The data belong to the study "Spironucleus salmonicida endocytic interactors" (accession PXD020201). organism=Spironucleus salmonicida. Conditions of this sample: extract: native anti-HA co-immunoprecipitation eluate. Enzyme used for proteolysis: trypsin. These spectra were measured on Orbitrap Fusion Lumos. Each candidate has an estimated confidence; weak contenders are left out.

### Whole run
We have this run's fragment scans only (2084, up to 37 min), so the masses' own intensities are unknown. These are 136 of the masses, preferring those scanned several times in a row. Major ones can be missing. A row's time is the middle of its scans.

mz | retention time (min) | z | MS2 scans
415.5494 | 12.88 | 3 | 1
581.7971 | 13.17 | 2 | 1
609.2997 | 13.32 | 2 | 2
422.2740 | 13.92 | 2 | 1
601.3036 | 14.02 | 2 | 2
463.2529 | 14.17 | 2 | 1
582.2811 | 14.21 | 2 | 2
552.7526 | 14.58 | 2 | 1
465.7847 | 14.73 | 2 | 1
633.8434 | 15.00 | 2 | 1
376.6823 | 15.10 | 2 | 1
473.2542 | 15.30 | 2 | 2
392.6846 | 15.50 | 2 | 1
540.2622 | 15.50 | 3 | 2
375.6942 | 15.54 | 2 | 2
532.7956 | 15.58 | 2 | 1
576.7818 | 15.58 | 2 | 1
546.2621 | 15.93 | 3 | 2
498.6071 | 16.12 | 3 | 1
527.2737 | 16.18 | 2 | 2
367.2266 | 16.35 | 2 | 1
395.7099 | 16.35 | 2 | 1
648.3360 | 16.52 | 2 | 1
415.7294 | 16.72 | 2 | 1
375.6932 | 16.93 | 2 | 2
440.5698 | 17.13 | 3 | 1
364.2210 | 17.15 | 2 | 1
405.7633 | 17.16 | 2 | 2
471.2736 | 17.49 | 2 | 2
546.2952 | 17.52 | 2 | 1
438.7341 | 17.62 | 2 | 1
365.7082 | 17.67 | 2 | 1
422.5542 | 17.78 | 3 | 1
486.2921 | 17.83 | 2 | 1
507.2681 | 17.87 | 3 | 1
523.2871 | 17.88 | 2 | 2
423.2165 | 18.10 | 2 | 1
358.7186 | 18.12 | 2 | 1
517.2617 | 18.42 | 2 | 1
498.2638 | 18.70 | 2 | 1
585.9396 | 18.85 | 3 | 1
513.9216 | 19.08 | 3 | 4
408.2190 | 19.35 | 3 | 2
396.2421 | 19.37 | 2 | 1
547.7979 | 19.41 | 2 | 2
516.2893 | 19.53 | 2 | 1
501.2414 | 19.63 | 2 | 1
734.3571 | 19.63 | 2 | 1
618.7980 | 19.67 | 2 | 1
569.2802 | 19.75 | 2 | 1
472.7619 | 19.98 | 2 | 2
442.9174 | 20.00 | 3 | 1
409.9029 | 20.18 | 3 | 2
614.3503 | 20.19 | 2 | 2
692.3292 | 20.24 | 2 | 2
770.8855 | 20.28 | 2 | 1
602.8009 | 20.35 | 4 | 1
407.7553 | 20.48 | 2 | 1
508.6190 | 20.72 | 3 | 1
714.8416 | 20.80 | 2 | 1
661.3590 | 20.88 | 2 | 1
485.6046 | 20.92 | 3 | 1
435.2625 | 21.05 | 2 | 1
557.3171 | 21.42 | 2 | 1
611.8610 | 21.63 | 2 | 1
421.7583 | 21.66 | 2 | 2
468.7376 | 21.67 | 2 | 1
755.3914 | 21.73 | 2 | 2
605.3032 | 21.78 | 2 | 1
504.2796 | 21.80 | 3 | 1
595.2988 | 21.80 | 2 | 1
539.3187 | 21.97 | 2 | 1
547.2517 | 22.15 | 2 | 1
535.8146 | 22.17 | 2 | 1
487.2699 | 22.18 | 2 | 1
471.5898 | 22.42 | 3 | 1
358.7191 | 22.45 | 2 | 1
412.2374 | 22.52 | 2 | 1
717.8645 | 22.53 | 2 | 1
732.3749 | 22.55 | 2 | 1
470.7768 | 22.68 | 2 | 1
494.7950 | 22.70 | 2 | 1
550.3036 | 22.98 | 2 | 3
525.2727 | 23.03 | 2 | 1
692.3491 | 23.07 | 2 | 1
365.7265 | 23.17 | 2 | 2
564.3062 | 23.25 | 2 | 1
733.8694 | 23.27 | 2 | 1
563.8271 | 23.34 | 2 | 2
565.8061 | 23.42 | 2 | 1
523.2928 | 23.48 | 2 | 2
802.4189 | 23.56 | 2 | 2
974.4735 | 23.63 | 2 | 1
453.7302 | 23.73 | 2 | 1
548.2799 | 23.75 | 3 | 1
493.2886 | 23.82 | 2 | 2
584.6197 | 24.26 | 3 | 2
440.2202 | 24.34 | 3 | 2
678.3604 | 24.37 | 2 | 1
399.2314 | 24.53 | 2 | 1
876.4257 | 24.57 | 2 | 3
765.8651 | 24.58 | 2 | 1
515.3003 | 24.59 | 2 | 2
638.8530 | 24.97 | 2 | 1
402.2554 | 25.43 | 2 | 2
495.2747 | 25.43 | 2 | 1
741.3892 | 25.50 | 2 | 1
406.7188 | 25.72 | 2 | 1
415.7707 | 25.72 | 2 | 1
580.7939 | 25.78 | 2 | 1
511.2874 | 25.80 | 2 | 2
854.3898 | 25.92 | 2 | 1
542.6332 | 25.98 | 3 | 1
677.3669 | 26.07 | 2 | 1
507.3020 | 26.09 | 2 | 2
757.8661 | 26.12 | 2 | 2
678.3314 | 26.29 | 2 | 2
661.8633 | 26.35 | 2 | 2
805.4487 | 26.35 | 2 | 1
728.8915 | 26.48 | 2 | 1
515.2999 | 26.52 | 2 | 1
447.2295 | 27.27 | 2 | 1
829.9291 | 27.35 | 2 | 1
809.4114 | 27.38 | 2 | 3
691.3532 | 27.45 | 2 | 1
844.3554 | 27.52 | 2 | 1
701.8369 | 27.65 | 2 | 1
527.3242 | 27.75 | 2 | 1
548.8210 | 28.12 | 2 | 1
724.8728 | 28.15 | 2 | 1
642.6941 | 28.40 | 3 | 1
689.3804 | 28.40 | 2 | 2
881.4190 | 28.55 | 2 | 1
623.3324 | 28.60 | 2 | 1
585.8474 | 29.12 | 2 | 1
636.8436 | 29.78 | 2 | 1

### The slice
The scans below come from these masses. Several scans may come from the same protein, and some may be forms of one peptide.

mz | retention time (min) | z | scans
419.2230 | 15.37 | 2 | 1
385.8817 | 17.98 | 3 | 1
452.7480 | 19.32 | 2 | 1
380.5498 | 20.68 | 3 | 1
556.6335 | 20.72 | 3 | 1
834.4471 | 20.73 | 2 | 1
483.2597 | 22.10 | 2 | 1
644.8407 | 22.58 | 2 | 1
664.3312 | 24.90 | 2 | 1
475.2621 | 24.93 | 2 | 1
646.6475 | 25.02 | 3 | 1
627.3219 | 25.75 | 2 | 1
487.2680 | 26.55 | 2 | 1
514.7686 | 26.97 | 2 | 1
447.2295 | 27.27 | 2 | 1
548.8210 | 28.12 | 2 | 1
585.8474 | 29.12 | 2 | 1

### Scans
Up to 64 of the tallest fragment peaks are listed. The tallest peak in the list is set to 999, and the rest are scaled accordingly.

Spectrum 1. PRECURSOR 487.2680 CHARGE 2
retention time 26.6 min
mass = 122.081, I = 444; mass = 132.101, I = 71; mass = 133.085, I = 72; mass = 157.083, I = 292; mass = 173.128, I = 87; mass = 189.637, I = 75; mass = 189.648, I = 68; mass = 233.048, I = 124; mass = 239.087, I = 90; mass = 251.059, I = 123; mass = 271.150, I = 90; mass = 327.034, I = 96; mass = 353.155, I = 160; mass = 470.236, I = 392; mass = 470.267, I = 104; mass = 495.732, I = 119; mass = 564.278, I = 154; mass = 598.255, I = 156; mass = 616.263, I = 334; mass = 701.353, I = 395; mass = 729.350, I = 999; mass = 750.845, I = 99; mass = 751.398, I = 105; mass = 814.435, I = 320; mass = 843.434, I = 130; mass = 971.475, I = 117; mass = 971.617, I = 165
Peak annotations: 132.10: y1 +L, 616.26: b6, 729.35: b7 +L, 598.26: b6-H2O, 701.35: a7
Peptide call: REGGESLIL
Probability correct: 90%
From: 26S protease regulatory subunit 6A (SS50377_13576, V6LPG1)

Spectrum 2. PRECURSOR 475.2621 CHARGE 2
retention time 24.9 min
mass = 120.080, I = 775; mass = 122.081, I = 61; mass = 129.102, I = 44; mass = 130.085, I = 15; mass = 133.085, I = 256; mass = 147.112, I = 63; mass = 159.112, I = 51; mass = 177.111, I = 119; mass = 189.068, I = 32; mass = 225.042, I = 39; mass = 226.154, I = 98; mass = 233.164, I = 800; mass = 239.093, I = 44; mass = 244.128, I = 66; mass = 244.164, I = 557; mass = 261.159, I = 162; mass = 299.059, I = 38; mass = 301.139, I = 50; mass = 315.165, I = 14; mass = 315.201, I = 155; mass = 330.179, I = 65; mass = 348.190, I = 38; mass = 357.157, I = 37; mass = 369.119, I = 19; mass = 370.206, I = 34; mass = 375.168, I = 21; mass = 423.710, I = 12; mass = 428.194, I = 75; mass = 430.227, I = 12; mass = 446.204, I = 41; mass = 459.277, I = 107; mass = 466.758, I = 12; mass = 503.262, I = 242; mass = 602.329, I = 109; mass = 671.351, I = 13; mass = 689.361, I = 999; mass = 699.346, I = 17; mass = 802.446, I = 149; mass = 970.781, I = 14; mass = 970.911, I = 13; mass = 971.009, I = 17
Peak annotations: 147.11: y1 +K, 244.16: y2 +P, 315.20: y3 +A, 503.26: y5 +GM, 602.33: y6 +V, 689.36: y7 +S, 802.45: y8 +L, 261.16: b2 +FL, 348.19: b3 +S, 129.10: y1-H2O, 130.09: y1-NH3, 226.15: y2-H2O, 671.35: y7-H2O, 330.18: b3-H2O, 233.16: a2, 189.07: GM internal, 244.13: SVG internal, 357.16: GMAP internal, 375.17: SVGM internal, 120.08: imm(F)
Peptide call: FLSVGMAPK
Probability correct: 99%
From: WD domain, G-beta repeat-containing protein (SS50377_15654, V6LJ57)

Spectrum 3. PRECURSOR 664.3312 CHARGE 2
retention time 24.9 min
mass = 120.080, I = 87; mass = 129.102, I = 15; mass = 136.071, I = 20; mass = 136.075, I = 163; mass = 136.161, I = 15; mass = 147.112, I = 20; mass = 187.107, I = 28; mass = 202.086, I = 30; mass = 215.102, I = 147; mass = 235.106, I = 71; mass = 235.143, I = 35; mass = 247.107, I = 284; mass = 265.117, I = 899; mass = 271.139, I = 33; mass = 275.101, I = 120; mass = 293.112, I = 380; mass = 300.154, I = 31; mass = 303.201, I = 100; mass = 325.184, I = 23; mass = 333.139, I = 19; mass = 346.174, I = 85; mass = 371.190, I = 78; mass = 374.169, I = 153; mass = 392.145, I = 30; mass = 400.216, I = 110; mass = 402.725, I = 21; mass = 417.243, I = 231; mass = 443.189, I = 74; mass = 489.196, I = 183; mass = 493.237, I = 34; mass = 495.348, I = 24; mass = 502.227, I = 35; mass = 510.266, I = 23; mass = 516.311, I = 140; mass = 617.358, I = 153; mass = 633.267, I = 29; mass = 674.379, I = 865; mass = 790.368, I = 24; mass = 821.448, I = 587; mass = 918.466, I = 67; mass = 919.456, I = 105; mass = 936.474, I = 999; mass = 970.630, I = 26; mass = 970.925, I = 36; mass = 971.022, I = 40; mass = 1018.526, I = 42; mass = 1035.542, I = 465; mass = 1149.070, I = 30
Peak annotations: 147.11: y1 +K, 303.20: y3 +GV, 417.24: y4 +N, 516.31: y5 +V, 617.36: y6 +T, 674.38: y7 +G, 821.45: y8 +F, 936.47: y9 +D, 1035.54: y10 +V, 293.11: b2 +EY, 129.10: y1-H2O, 400.22: y4-NH3, 918.47: y9-H2O, 919.46: y9-NH3, 275.10: b2-H2O, 374.17: b3-H2O, 489.20: b4-H2O, 265.12: a2, 187.11: VD-CO internal, 215.10: VD internal, 271.14: VNG internal, 120.08: imm(F), 136.08: imm(Y)
Peptide call: EYVDFGTVNGVK
Probability correct: 99%
From: 26S protease regulatory subunit 6A (SS50377_13576, V6LPG1)

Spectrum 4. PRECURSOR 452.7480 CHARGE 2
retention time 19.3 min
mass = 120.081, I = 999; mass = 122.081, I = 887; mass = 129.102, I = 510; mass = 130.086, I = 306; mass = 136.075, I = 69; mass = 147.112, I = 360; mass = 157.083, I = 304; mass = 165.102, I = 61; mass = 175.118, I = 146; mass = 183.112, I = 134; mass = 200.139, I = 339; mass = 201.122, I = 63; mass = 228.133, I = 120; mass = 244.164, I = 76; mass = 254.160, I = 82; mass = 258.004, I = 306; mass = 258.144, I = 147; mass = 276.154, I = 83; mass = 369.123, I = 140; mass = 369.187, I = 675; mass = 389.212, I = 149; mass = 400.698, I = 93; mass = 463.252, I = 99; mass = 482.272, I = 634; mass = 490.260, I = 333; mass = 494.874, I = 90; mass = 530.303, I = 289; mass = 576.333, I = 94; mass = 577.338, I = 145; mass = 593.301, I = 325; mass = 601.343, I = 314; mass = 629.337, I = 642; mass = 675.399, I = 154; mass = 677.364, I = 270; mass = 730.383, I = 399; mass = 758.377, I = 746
Peak annotations: 147.11: y1 +K, 276.15: y2 +E, 254.16: b2 +RP, 369.19: b3 +D, 482.27: b4 +L, 629.34: b5 +F, 758.38: b6 +E, 129.10: y1-H2O, 130.09: y1-NH3, 258.14: y2-H2O, 601.34: a5, 730.38: a6, 120.08: imm(F)
Peptide call: RPDLFEK
Probability correct: 75%
Next best: anything else 25%
From: 26S protease regulatory subunit 6A (SS50377_13576, V6LPG1), if the peptide is right

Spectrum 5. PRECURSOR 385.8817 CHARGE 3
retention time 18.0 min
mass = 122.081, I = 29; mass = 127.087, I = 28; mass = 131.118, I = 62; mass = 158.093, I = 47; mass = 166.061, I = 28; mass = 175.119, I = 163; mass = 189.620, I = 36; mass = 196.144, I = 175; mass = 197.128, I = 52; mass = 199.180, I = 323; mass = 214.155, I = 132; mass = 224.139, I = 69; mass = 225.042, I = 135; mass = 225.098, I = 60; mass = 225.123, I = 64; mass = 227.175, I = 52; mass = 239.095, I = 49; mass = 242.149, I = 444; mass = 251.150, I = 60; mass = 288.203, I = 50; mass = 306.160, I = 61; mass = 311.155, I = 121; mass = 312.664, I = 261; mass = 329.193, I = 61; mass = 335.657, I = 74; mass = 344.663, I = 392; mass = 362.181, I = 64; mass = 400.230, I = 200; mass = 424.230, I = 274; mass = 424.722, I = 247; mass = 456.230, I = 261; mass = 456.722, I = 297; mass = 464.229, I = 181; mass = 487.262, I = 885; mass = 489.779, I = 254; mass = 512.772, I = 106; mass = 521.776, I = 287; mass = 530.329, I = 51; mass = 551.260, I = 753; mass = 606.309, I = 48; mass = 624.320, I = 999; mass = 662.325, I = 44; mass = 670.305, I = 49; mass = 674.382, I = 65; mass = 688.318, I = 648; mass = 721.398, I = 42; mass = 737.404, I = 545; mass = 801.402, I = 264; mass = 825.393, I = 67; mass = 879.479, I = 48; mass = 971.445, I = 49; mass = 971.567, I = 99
Peak annotations: 175.12: y1 +R, 464.23: y4 +AAM(+15.99), 551.26: y5 +S, 688.32: y6 +H, 344.66: y6^2, 801.40: y7 +I, 521.78: y9^2 +LQ, 227.18: b2 +IL, 158.09: y1-NH3, 329.19: y3-CH4SO, 400.23: y4-CH4SO, 487.26: y5-CH4SO, 624.32: y6-CH4SO, 670.31: y6-H2O, 312.66: y6-CH4SO^2, 335.66: y6-H2O^2, 737.40: y7-CH4SO, 456.23: y8-H2O^2, 456.72: y8-NH3^2, 489.78: y9-CH4SO^2, 512.77: y9-H2O^2, 199.18: a2
Peptide call: ILQIHSAAM(+15.99)R
Probability correct: 99%
From: 26S protease regulatory subunit 6A (SS50377_13576, V6LPG1)

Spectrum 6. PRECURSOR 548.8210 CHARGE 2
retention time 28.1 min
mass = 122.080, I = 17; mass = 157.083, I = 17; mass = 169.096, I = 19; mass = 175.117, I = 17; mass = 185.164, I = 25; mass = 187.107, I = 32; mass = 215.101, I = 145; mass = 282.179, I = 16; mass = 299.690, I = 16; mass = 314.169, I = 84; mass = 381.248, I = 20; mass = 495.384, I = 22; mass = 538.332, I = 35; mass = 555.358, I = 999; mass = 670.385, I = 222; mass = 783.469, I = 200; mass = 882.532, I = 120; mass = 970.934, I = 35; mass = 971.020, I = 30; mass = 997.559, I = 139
Peak annotations: 175.12: y1 +R, 555.36: y5, 670.39: y6 +D, 783.47: y7 +L, 882.53: y8 +V, 997.56: y9 +D, 215.10: b2 +VD, 314.17: b3 +V, 538.33: y5-NH3, 187.11: a2, 169.10: PA internal, 282.18: PAL internal, 381.25: PALV internal
Peptide call: VDVLDPALVR
Probability correct: 99%
From: 26S protease regulatory subunit 6A (SS50377_13576, V6LPG1)

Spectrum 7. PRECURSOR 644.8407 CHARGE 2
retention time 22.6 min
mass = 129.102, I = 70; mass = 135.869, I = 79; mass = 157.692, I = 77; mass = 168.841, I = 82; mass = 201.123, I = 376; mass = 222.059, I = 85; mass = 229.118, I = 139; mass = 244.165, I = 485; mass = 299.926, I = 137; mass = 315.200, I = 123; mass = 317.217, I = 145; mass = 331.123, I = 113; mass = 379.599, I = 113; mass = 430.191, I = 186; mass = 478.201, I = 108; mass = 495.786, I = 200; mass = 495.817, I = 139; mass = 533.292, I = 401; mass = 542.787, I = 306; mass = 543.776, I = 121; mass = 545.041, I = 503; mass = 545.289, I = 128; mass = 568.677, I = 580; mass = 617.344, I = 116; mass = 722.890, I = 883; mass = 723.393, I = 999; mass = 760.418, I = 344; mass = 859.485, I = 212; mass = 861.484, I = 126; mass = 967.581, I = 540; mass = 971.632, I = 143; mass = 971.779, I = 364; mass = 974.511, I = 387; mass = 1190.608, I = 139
Peak annotations: 317.22: y3 +IGK, 533.29: y5 +SE, 760.42: y7 +NL, 859.49: y8 +V, 974.51: y9 +D, 430.19: b4, 129.10: y1-H2O, 542.79: y10-H2O^2, 331.12: SQD internal
Peptide call: VSQDVNLSEIGK
Probability correct: 90%
From: 26S protease regulatory subunit 6A (SS50377_13576, V6LPG1)

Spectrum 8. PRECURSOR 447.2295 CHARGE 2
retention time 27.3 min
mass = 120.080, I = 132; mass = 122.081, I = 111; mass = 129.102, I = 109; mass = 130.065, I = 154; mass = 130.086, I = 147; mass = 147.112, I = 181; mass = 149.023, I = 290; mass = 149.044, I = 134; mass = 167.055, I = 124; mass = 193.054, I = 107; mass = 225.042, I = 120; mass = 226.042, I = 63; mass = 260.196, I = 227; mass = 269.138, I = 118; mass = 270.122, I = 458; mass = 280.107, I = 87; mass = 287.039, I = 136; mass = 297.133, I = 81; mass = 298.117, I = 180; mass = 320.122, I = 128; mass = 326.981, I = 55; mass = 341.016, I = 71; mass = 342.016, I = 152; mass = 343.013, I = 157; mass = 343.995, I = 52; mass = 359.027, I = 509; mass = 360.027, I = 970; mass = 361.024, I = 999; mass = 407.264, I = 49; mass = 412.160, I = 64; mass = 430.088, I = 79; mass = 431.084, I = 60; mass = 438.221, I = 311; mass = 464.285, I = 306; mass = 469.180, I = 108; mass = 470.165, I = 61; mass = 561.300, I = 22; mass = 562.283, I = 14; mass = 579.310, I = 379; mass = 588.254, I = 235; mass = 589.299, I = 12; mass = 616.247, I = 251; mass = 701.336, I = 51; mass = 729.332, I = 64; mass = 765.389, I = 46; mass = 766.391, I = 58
Peak annotations: 147.11: y1 +K, 260.20: y2 +L, 407.26: y3 +F, 464.29: y4 +G, 579.31: y5 +D, 765.39: y6 +W, 129.10: y1-H2O, 130.09: y1-NH3, 561.30: y5-H2O, 562.28: y5-NH3, 297.13: b2-H2O, 298.12: b2-NH3, 412.16: b3-H2O, 469.18: b4-H2O, 470.17: b4-NH3, 616.25: b5-H2O, 729.33: b6-H2O, 438.22: prec-H2O^2, 320.12: DGF internal, 120.08: imm(F)
Peptide call: QWDGFLK
Probability correct: 99%
From: Lysophosphatidic acid acyltransferase (SS50377_11073, V6LYG1)

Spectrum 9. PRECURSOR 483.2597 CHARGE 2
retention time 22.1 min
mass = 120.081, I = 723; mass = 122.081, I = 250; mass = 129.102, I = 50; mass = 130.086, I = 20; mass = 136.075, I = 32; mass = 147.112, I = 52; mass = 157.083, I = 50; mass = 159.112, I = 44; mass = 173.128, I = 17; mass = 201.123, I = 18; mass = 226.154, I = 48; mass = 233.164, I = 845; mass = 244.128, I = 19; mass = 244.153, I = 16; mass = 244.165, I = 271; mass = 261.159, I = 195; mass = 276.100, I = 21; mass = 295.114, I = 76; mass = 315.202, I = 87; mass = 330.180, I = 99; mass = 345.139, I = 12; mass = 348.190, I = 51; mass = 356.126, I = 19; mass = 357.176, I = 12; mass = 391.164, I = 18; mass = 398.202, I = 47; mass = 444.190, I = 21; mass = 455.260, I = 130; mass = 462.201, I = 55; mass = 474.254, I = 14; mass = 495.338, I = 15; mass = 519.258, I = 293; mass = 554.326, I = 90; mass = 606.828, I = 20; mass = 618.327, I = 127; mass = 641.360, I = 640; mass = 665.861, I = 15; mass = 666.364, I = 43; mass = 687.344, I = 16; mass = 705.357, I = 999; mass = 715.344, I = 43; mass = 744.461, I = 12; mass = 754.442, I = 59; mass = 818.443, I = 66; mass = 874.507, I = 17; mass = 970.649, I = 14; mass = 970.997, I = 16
Against scan 2, this peptide measures about 16.00 Da heavier. The peaks in common include that scan's b2, b3, y1, y2 and y3. Shifted by that mass: that scan's y5 to 519.26, y6 to 618.33, y7 to 705.36, y8 to 818.44.
Peak annotations: 147.11: y1 +K, 244.17: y2 +P, 315.20: y3 +A, 519.26: y5 +GM(+15.99), 618.33: y6 +V, 705.36: y7 +S, 818.44: y8 +L, 261.16: b2 +FL, 348.19: b3 +S, 129.10: y1-H2O, 130.09: y1-NH3, 226.15: y2-H2O, 455.26: y5-CH4SO, 554.33: y6-CH4SO, 641.36: y7-CH4SO, 687.34: y7-H2O, 754.44: y8-CH4SO, 330.18: b3-H2O, 233.16: a2, 474.25: prec-H2O^2, 173.13: LS-CO internal, 201.12: LS internal, 244.13: SVG internal, 276.10: GM(+15.99)A internal, 391.16: SVGM(+15.99) internal, 120.08: imm(F)
Peptide call: FLSVGM(+15.99)APK
Probability correct: 99%
From: WD domain, G-beta repeat-containing protein (SS50377_15654, V6LJ57)

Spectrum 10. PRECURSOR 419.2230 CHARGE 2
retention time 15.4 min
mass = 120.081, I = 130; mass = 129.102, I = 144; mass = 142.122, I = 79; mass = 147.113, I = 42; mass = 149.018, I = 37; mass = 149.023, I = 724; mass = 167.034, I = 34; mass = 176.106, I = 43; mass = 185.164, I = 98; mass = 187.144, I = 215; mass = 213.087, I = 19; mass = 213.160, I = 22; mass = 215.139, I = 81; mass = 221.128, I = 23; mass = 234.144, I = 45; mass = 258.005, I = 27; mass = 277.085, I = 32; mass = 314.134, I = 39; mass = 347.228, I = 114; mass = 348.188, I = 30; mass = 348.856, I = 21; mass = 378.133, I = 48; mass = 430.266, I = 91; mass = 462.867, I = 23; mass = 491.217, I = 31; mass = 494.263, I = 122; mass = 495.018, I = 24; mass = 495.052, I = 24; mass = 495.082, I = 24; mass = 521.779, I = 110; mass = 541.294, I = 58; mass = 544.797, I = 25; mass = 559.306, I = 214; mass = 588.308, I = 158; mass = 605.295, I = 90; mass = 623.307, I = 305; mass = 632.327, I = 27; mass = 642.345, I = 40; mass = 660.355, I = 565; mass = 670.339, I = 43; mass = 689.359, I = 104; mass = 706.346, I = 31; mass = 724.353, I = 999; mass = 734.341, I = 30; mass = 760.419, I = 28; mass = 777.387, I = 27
Peak annotations: 147.11: y1 +K, 234.14: y2 +S, 347.23: y3 +L, 494.26: y4 +M(+15.99), 623.31: y5 +E, 724.35: y6 +T, 215.14: b2 +IT, 491.22: b4 +EM(+15.99), 129.10: y1-H2O, 430.27: y4-CH4SO, 559.31: y5-CH4SO, 605.30: y5-H2O, 660.36: y6-CH4SO, 706.35: y6-H2O, 187.14: a2, 378.13: TEM(+15.99) internal
Peptide call: ITEM(+15.99)LSK
Probability correct: 99%
From: Lysophosphatidic acid acyltransferase (SS50377_11073, V6LYG1)

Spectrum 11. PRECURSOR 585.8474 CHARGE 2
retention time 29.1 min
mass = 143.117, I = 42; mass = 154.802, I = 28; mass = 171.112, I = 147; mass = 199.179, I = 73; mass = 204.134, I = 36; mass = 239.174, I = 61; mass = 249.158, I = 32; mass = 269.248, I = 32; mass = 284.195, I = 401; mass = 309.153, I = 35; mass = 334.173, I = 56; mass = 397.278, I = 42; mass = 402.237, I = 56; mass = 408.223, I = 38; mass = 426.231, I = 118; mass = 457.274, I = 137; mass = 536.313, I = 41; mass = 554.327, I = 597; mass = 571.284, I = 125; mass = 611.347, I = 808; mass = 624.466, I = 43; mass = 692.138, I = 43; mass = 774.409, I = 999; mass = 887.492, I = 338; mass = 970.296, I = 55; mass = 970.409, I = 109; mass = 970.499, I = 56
Peak annotations: 204.13: y2 +GK, 457.27: y5 +PGV, 554.33: y6 +P, 611.35: y7 +G, 774.41: y8 +Y, 887.49: y9 +L, 171.11: b2 +GL, 284.20: b3 +L, 397.28: b4 +L, 143.12: a2, 309.15: GPPG internal, 334.17: LYG internal, 408.22: PPGVG internal
Peptide call: GLLLYGPPGVGK
Probability correct: 99%
From: 26S protease regulatory subunit 6A (SS50377_13576, V6LPG1)

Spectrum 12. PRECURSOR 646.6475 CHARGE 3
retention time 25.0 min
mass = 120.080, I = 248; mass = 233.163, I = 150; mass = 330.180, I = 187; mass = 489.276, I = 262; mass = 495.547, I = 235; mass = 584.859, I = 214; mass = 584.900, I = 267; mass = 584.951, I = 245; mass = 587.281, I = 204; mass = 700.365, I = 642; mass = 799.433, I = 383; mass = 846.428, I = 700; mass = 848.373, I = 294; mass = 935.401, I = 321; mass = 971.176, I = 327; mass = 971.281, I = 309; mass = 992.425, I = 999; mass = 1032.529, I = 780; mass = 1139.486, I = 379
Peak annotations: 489.28: y4, 848.37: y7 +DED, 935.40: y8 +S, 992.43: y9 +G, 1139.49: y10 +F, 587.28: b5, 700.37: b6 +L, 799.43: b7 +V, 120.08: imm(F)
Peptide call: M(+15.99)KDPVLVFGSDEDSQVR
Probability correct: 90%
From: WD domain, G-beta repeat-containing protein (SS50377_15654, V6LJ57)

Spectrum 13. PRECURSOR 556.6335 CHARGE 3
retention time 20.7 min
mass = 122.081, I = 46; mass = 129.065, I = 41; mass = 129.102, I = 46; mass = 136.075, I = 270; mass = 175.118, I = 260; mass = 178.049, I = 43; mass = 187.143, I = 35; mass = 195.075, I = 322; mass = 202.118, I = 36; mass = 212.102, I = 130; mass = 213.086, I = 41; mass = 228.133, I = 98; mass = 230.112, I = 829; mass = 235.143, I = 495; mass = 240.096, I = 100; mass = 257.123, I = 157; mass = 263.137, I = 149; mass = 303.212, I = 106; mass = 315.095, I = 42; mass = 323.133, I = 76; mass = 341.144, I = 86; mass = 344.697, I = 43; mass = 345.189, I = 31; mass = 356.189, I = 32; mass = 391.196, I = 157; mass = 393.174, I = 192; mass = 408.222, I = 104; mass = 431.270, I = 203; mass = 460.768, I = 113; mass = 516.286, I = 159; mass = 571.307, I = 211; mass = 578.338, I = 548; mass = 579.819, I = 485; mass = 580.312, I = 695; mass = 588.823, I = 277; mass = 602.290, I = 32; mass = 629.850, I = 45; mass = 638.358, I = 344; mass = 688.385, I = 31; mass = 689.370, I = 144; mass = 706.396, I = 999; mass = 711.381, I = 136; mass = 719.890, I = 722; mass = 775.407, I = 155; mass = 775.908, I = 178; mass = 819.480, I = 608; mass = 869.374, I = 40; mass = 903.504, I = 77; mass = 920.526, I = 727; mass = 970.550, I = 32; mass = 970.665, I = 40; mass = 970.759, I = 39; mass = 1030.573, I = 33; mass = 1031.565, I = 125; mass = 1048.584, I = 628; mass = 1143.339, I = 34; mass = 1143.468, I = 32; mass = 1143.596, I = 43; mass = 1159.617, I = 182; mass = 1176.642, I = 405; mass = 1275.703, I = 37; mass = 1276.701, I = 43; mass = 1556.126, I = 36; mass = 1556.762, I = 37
Peak annotations: 175.12: y1 +R, 303.21: y2 +K, 431.27: y3 +Q, 578.34: y4 +F, 706.40: y5 +Q, 819.48: y6 +I, 920.53: y7 +T, 460.77: y7^2, 1048.58: y8 +Q, 1176.64: y9 +Q, 588.82: y9^2, 1275.70: y10 +V, 638.36: y10^2, 719.89: y11^2 +Y, 230.11: b2 +TQ, 393.17: b3 +Y, 689.37: y5-NH3, 345.19: y5-NH3^2, 903.50: y7-NH3, 1030.57: y8-H2O, 1031.57: y8-NH3, 516.29: y8-NH3^2, 1159.62: y9-NH3, 579.82: y9-H2O^2, 580.31: y9-NH3^2, 629.85: y10-NH3^2, 711.38: y11-NH3^2, 775.41: y12-NH3^2, 212.10: b2-H2O, 213.09: b2-NH3, 602.29: b5-H2O, 202.12: a2, 228.13: VQ internal, 235.14: YV-CO internal, 257.12: QQ internal, 263.14: YV internal, 356.19: VQQ internal, 391.20: QYV internal, 136.08: imm(Y), 775.91: y12-NH3^2 isotope, 1276.70: y10 isotope
Peptide call: TQYVQQTIQFQKR
Probability correct: 99%
From: 26S protease regulatory subunit 6A (SS50377_13576, V6LPG1)

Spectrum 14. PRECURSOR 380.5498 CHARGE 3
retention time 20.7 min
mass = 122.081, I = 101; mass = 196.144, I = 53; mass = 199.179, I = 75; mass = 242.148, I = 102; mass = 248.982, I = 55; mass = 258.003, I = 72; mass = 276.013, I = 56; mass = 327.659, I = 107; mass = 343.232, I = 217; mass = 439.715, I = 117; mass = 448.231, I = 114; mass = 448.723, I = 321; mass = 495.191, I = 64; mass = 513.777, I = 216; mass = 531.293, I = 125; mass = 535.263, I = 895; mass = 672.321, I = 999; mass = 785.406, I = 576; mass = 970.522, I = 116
Compared with scan 5, the neutral mass is about 16.00 Da lighter. Moved by the same mass, divided by the ion's charge: scan 5's y4 to 448.23, y5 to 535.26, y6 to 672.32, y7 to 785.41, y9^2 to 513.78.
Peak annotations: 448.23: y4, 535.26: y5 +S, 672.32: y6 +H, 785.41: y7 +I, 513.78: y9^2 +LQ, 327.66: y6-H2O^2, 448.72: y8-NH3^2, 199.18: a2, 242.15: LQ internal
Peptide call: ILQIHSAAMR
Probability correct: 99%
From: 26S protease regulatory subunit 6A (SS50377_13576, V6LPG1)

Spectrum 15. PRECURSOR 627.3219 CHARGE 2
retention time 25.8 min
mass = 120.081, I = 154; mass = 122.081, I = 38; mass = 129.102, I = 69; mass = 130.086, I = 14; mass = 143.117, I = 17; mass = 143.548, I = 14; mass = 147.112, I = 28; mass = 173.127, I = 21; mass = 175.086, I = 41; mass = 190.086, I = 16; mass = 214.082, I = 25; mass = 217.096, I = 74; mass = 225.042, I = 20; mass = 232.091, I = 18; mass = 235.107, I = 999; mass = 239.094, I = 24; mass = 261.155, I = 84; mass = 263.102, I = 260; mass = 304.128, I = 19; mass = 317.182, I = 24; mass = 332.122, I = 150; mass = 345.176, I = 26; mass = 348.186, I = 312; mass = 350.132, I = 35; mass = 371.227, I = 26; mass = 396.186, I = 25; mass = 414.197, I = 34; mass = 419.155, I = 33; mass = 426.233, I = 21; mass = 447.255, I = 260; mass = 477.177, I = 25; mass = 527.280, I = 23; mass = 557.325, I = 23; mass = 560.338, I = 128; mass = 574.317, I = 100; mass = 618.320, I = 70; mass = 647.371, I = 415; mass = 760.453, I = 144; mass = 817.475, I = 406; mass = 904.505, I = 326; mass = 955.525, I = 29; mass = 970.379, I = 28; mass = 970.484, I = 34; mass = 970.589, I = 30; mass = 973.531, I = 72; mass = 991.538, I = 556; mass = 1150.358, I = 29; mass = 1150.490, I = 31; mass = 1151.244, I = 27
Peak annotations: 147.11: y1 +K, 261.16: y2 +N, 348.19: y3 +S, 447.26: y4 +V, 560.34: y5 +I, 647.37: y6 +S, 760.45: y7 +I, 817.48: y8 +G, 904.51: y9 +S, 991.54: y10 +S, 263.10: b2 +DF, 350.13: b3 +S, 129.10: y1-H2O, 130.09: y1-NH3, 973.53: y10-H2O, 332.12: b3-H2O, 419.16: b4-H2O, 235.11: a2, 618.32: prec-H2O^2, 214.08: SSG-H2O internal, 232.09: SSG internal, 345.18: SSGI internal, 371.23: GISI internal, 120.08: imm(F)
Peptide call: DFSSGISIVSNK
Probability correct: 99%
From: 26S protease regulatory subunit 6A (SS50377_13576, V6LPG1)

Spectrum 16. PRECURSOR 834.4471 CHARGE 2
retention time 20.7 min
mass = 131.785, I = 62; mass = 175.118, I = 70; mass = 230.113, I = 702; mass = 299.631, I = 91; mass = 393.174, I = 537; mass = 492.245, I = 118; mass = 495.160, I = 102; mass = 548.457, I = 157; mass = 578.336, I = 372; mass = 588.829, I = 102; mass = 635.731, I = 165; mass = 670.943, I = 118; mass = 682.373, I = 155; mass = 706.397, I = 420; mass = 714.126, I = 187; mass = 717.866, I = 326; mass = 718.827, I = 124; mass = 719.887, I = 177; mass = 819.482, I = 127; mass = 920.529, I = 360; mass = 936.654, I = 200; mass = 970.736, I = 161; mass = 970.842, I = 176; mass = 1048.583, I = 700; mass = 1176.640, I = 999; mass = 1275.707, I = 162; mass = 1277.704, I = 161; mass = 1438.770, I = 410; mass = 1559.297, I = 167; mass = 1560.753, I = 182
Same neutral mass as scan 13, in a different charge state and at about the same time. Shared peaks include scan 13's y5, y6, y7, y8, y9, y9^2, y10 and y11^2.
Peak annotations: 175.12: y1 +R, 578.34: y4 +FQK, 706.40: y5 +Q, 819.48: y6 +I, 920.53: y7 +T, 1048.58: y8 +Q, 1176.64: y9 +Q, 588.83: y9^2, 1275.71: y10 +V, 1438.77: y11 +Y, 719.89: y11^2, 230.11: b2 +TQ, 393.17: b3 +Y, 492.25: b4 +V
Peptide call: TQYVQQTIQFQKR
Probability correct: 99%
From: 26S protease regulatory subunit 6A (SS50377_13576, V6LPG1)

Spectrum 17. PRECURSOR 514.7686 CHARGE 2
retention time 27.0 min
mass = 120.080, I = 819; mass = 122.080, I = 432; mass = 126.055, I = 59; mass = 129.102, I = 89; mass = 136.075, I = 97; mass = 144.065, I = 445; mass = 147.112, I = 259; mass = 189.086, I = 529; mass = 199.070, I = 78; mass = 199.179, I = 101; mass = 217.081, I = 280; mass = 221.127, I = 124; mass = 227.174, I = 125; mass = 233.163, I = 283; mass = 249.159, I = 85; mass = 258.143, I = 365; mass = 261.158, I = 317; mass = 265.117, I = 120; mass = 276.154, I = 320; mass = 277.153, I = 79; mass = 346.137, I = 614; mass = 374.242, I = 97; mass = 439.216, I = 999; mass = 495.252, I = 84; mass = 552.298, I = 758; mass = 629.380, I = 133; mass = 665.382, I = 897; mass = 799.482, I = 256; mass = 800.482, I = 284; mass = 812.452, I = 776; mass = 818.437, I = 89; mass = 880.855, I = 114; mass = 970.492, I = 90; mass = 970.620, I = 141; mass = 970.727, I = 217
Peak annotations: 147.11: y1 +K, 276.15: y2 +E, 439.22: y3 +Y, 552.30: y4 +I, 665.38: y5 +L, 812.45: y6 +F, 217.08: b2 +DT, 129.10: y1-H2O, 258.14: y2-H2O, 199.07: b2-H2O, 346.14: b3-H2O, 189.09: a2, 199.18: LI-CO internal, 227.17: LI internal, 233.16: FL-CO internal, 249.16: IY-CO internal, 261.16: FL internal, 277.15: IY internal, 374.24: FLI internal, 120.08: imm(F), 136.08: imm(Y)
Peptide call: DTFLIYEK
Probability correct: 99%
From: 26S protease regulatory subunit 6A (SS50377_13576, V6LPG1)

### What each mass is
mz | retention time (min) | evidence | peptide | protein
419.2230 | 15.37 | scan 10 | ITEM(+15.99)LSK | Lysophosphatidic acid acyltransferase (V6LYG1)
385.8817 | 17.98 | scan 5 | ILQIHSAAM(+15.99)R | 26S protease regulatory subunit 6A (V6LPG1)
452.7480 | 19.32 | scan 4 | RPDLFEK (uncertain) | 26S protease regulatory subunit 6A (V6LPG1), if the peptide is right
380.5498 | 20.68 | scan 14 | ILQIHSAAMR | 26S protease regulatory subunit 6A (V6LPG1)
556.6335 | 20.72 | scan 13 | TQYVQQTIQFQKR | 26S protease regulatory subunit 6A (V6LPG1)
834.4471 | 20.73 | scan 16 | TQYVQQTIQFQKR | 26S protease regulatory subunit 6A (V6LPG1)
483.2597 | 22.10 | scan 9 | FLSVGM(+15.99)APK | WD domain, G-beta repeat-containing protein (V6LJ57)
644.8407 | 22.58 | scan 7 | VSQDVNLSEIGK | 26S protease regulatory subunit 6A (V6LPG1)
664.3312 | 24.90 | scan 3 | EYVDFGTVNGVK | 26S protease regulatory subunit 6A (V6LPG1)
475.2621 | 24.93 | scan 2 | FLSVGMAPK | WD domain, G-beta repeat-containing protein (V6LJ57)
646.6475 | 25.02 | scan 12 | M(+15.99)KDPVLVFGSDEDSQVR | WD domain, G-beta repeat-containing protein (V6LJ57)
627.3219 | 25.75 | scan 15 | DFSSGISIVSNK | 26S protease regulatory subunit 6A (V6LPG1)
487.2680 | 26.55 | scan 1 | REGGESLIL | 26S protease regulatory subunit 6A (V6LPG1)
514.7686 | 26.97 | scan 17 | DTFLIYEK | 26S protease regulatory subunit 6A (V6LPG1)
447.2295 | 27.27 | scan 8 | QWDGFLK | Lysophosphatidic acid acyltransferase (V6LYG1)
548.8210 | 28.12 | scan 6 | VDVLDPALVR | 26S protease regulatory subunit 6A (V6LPG1)
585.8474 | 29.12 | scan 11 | GLLLYGPPGVGK | 26S protease regulatory subunit 6A (V6LPG1)

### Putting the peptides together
- Scans 1, 3, 5, 6, 7, 11, 13, 14, 15, 16 and 17: 9 peptides of 26S protease regulatory subunit 6A (SS50377_13576, V6LPG1). These scans cover residues 33-45, 131-138, 197-208, 252-263, 327-336, 357-378, 411-422 and 424-432 of its 432 residues. Scan 4 may belong here too.
- Scans 2, 9 and 12: 2 peptides of WD domain, G-beta repeat-containing protein (SS50377_15654, V6LJ57). These scans cover residues 32-40 and 148-164 of its 368 residues.
- Scans 8 and 10: 2 peptides of Lysophosphatidic acid acyltransferase (SS50377_11073, V6LYG1). These scans cover residues 39-45 and 349-355 of its 397 residues.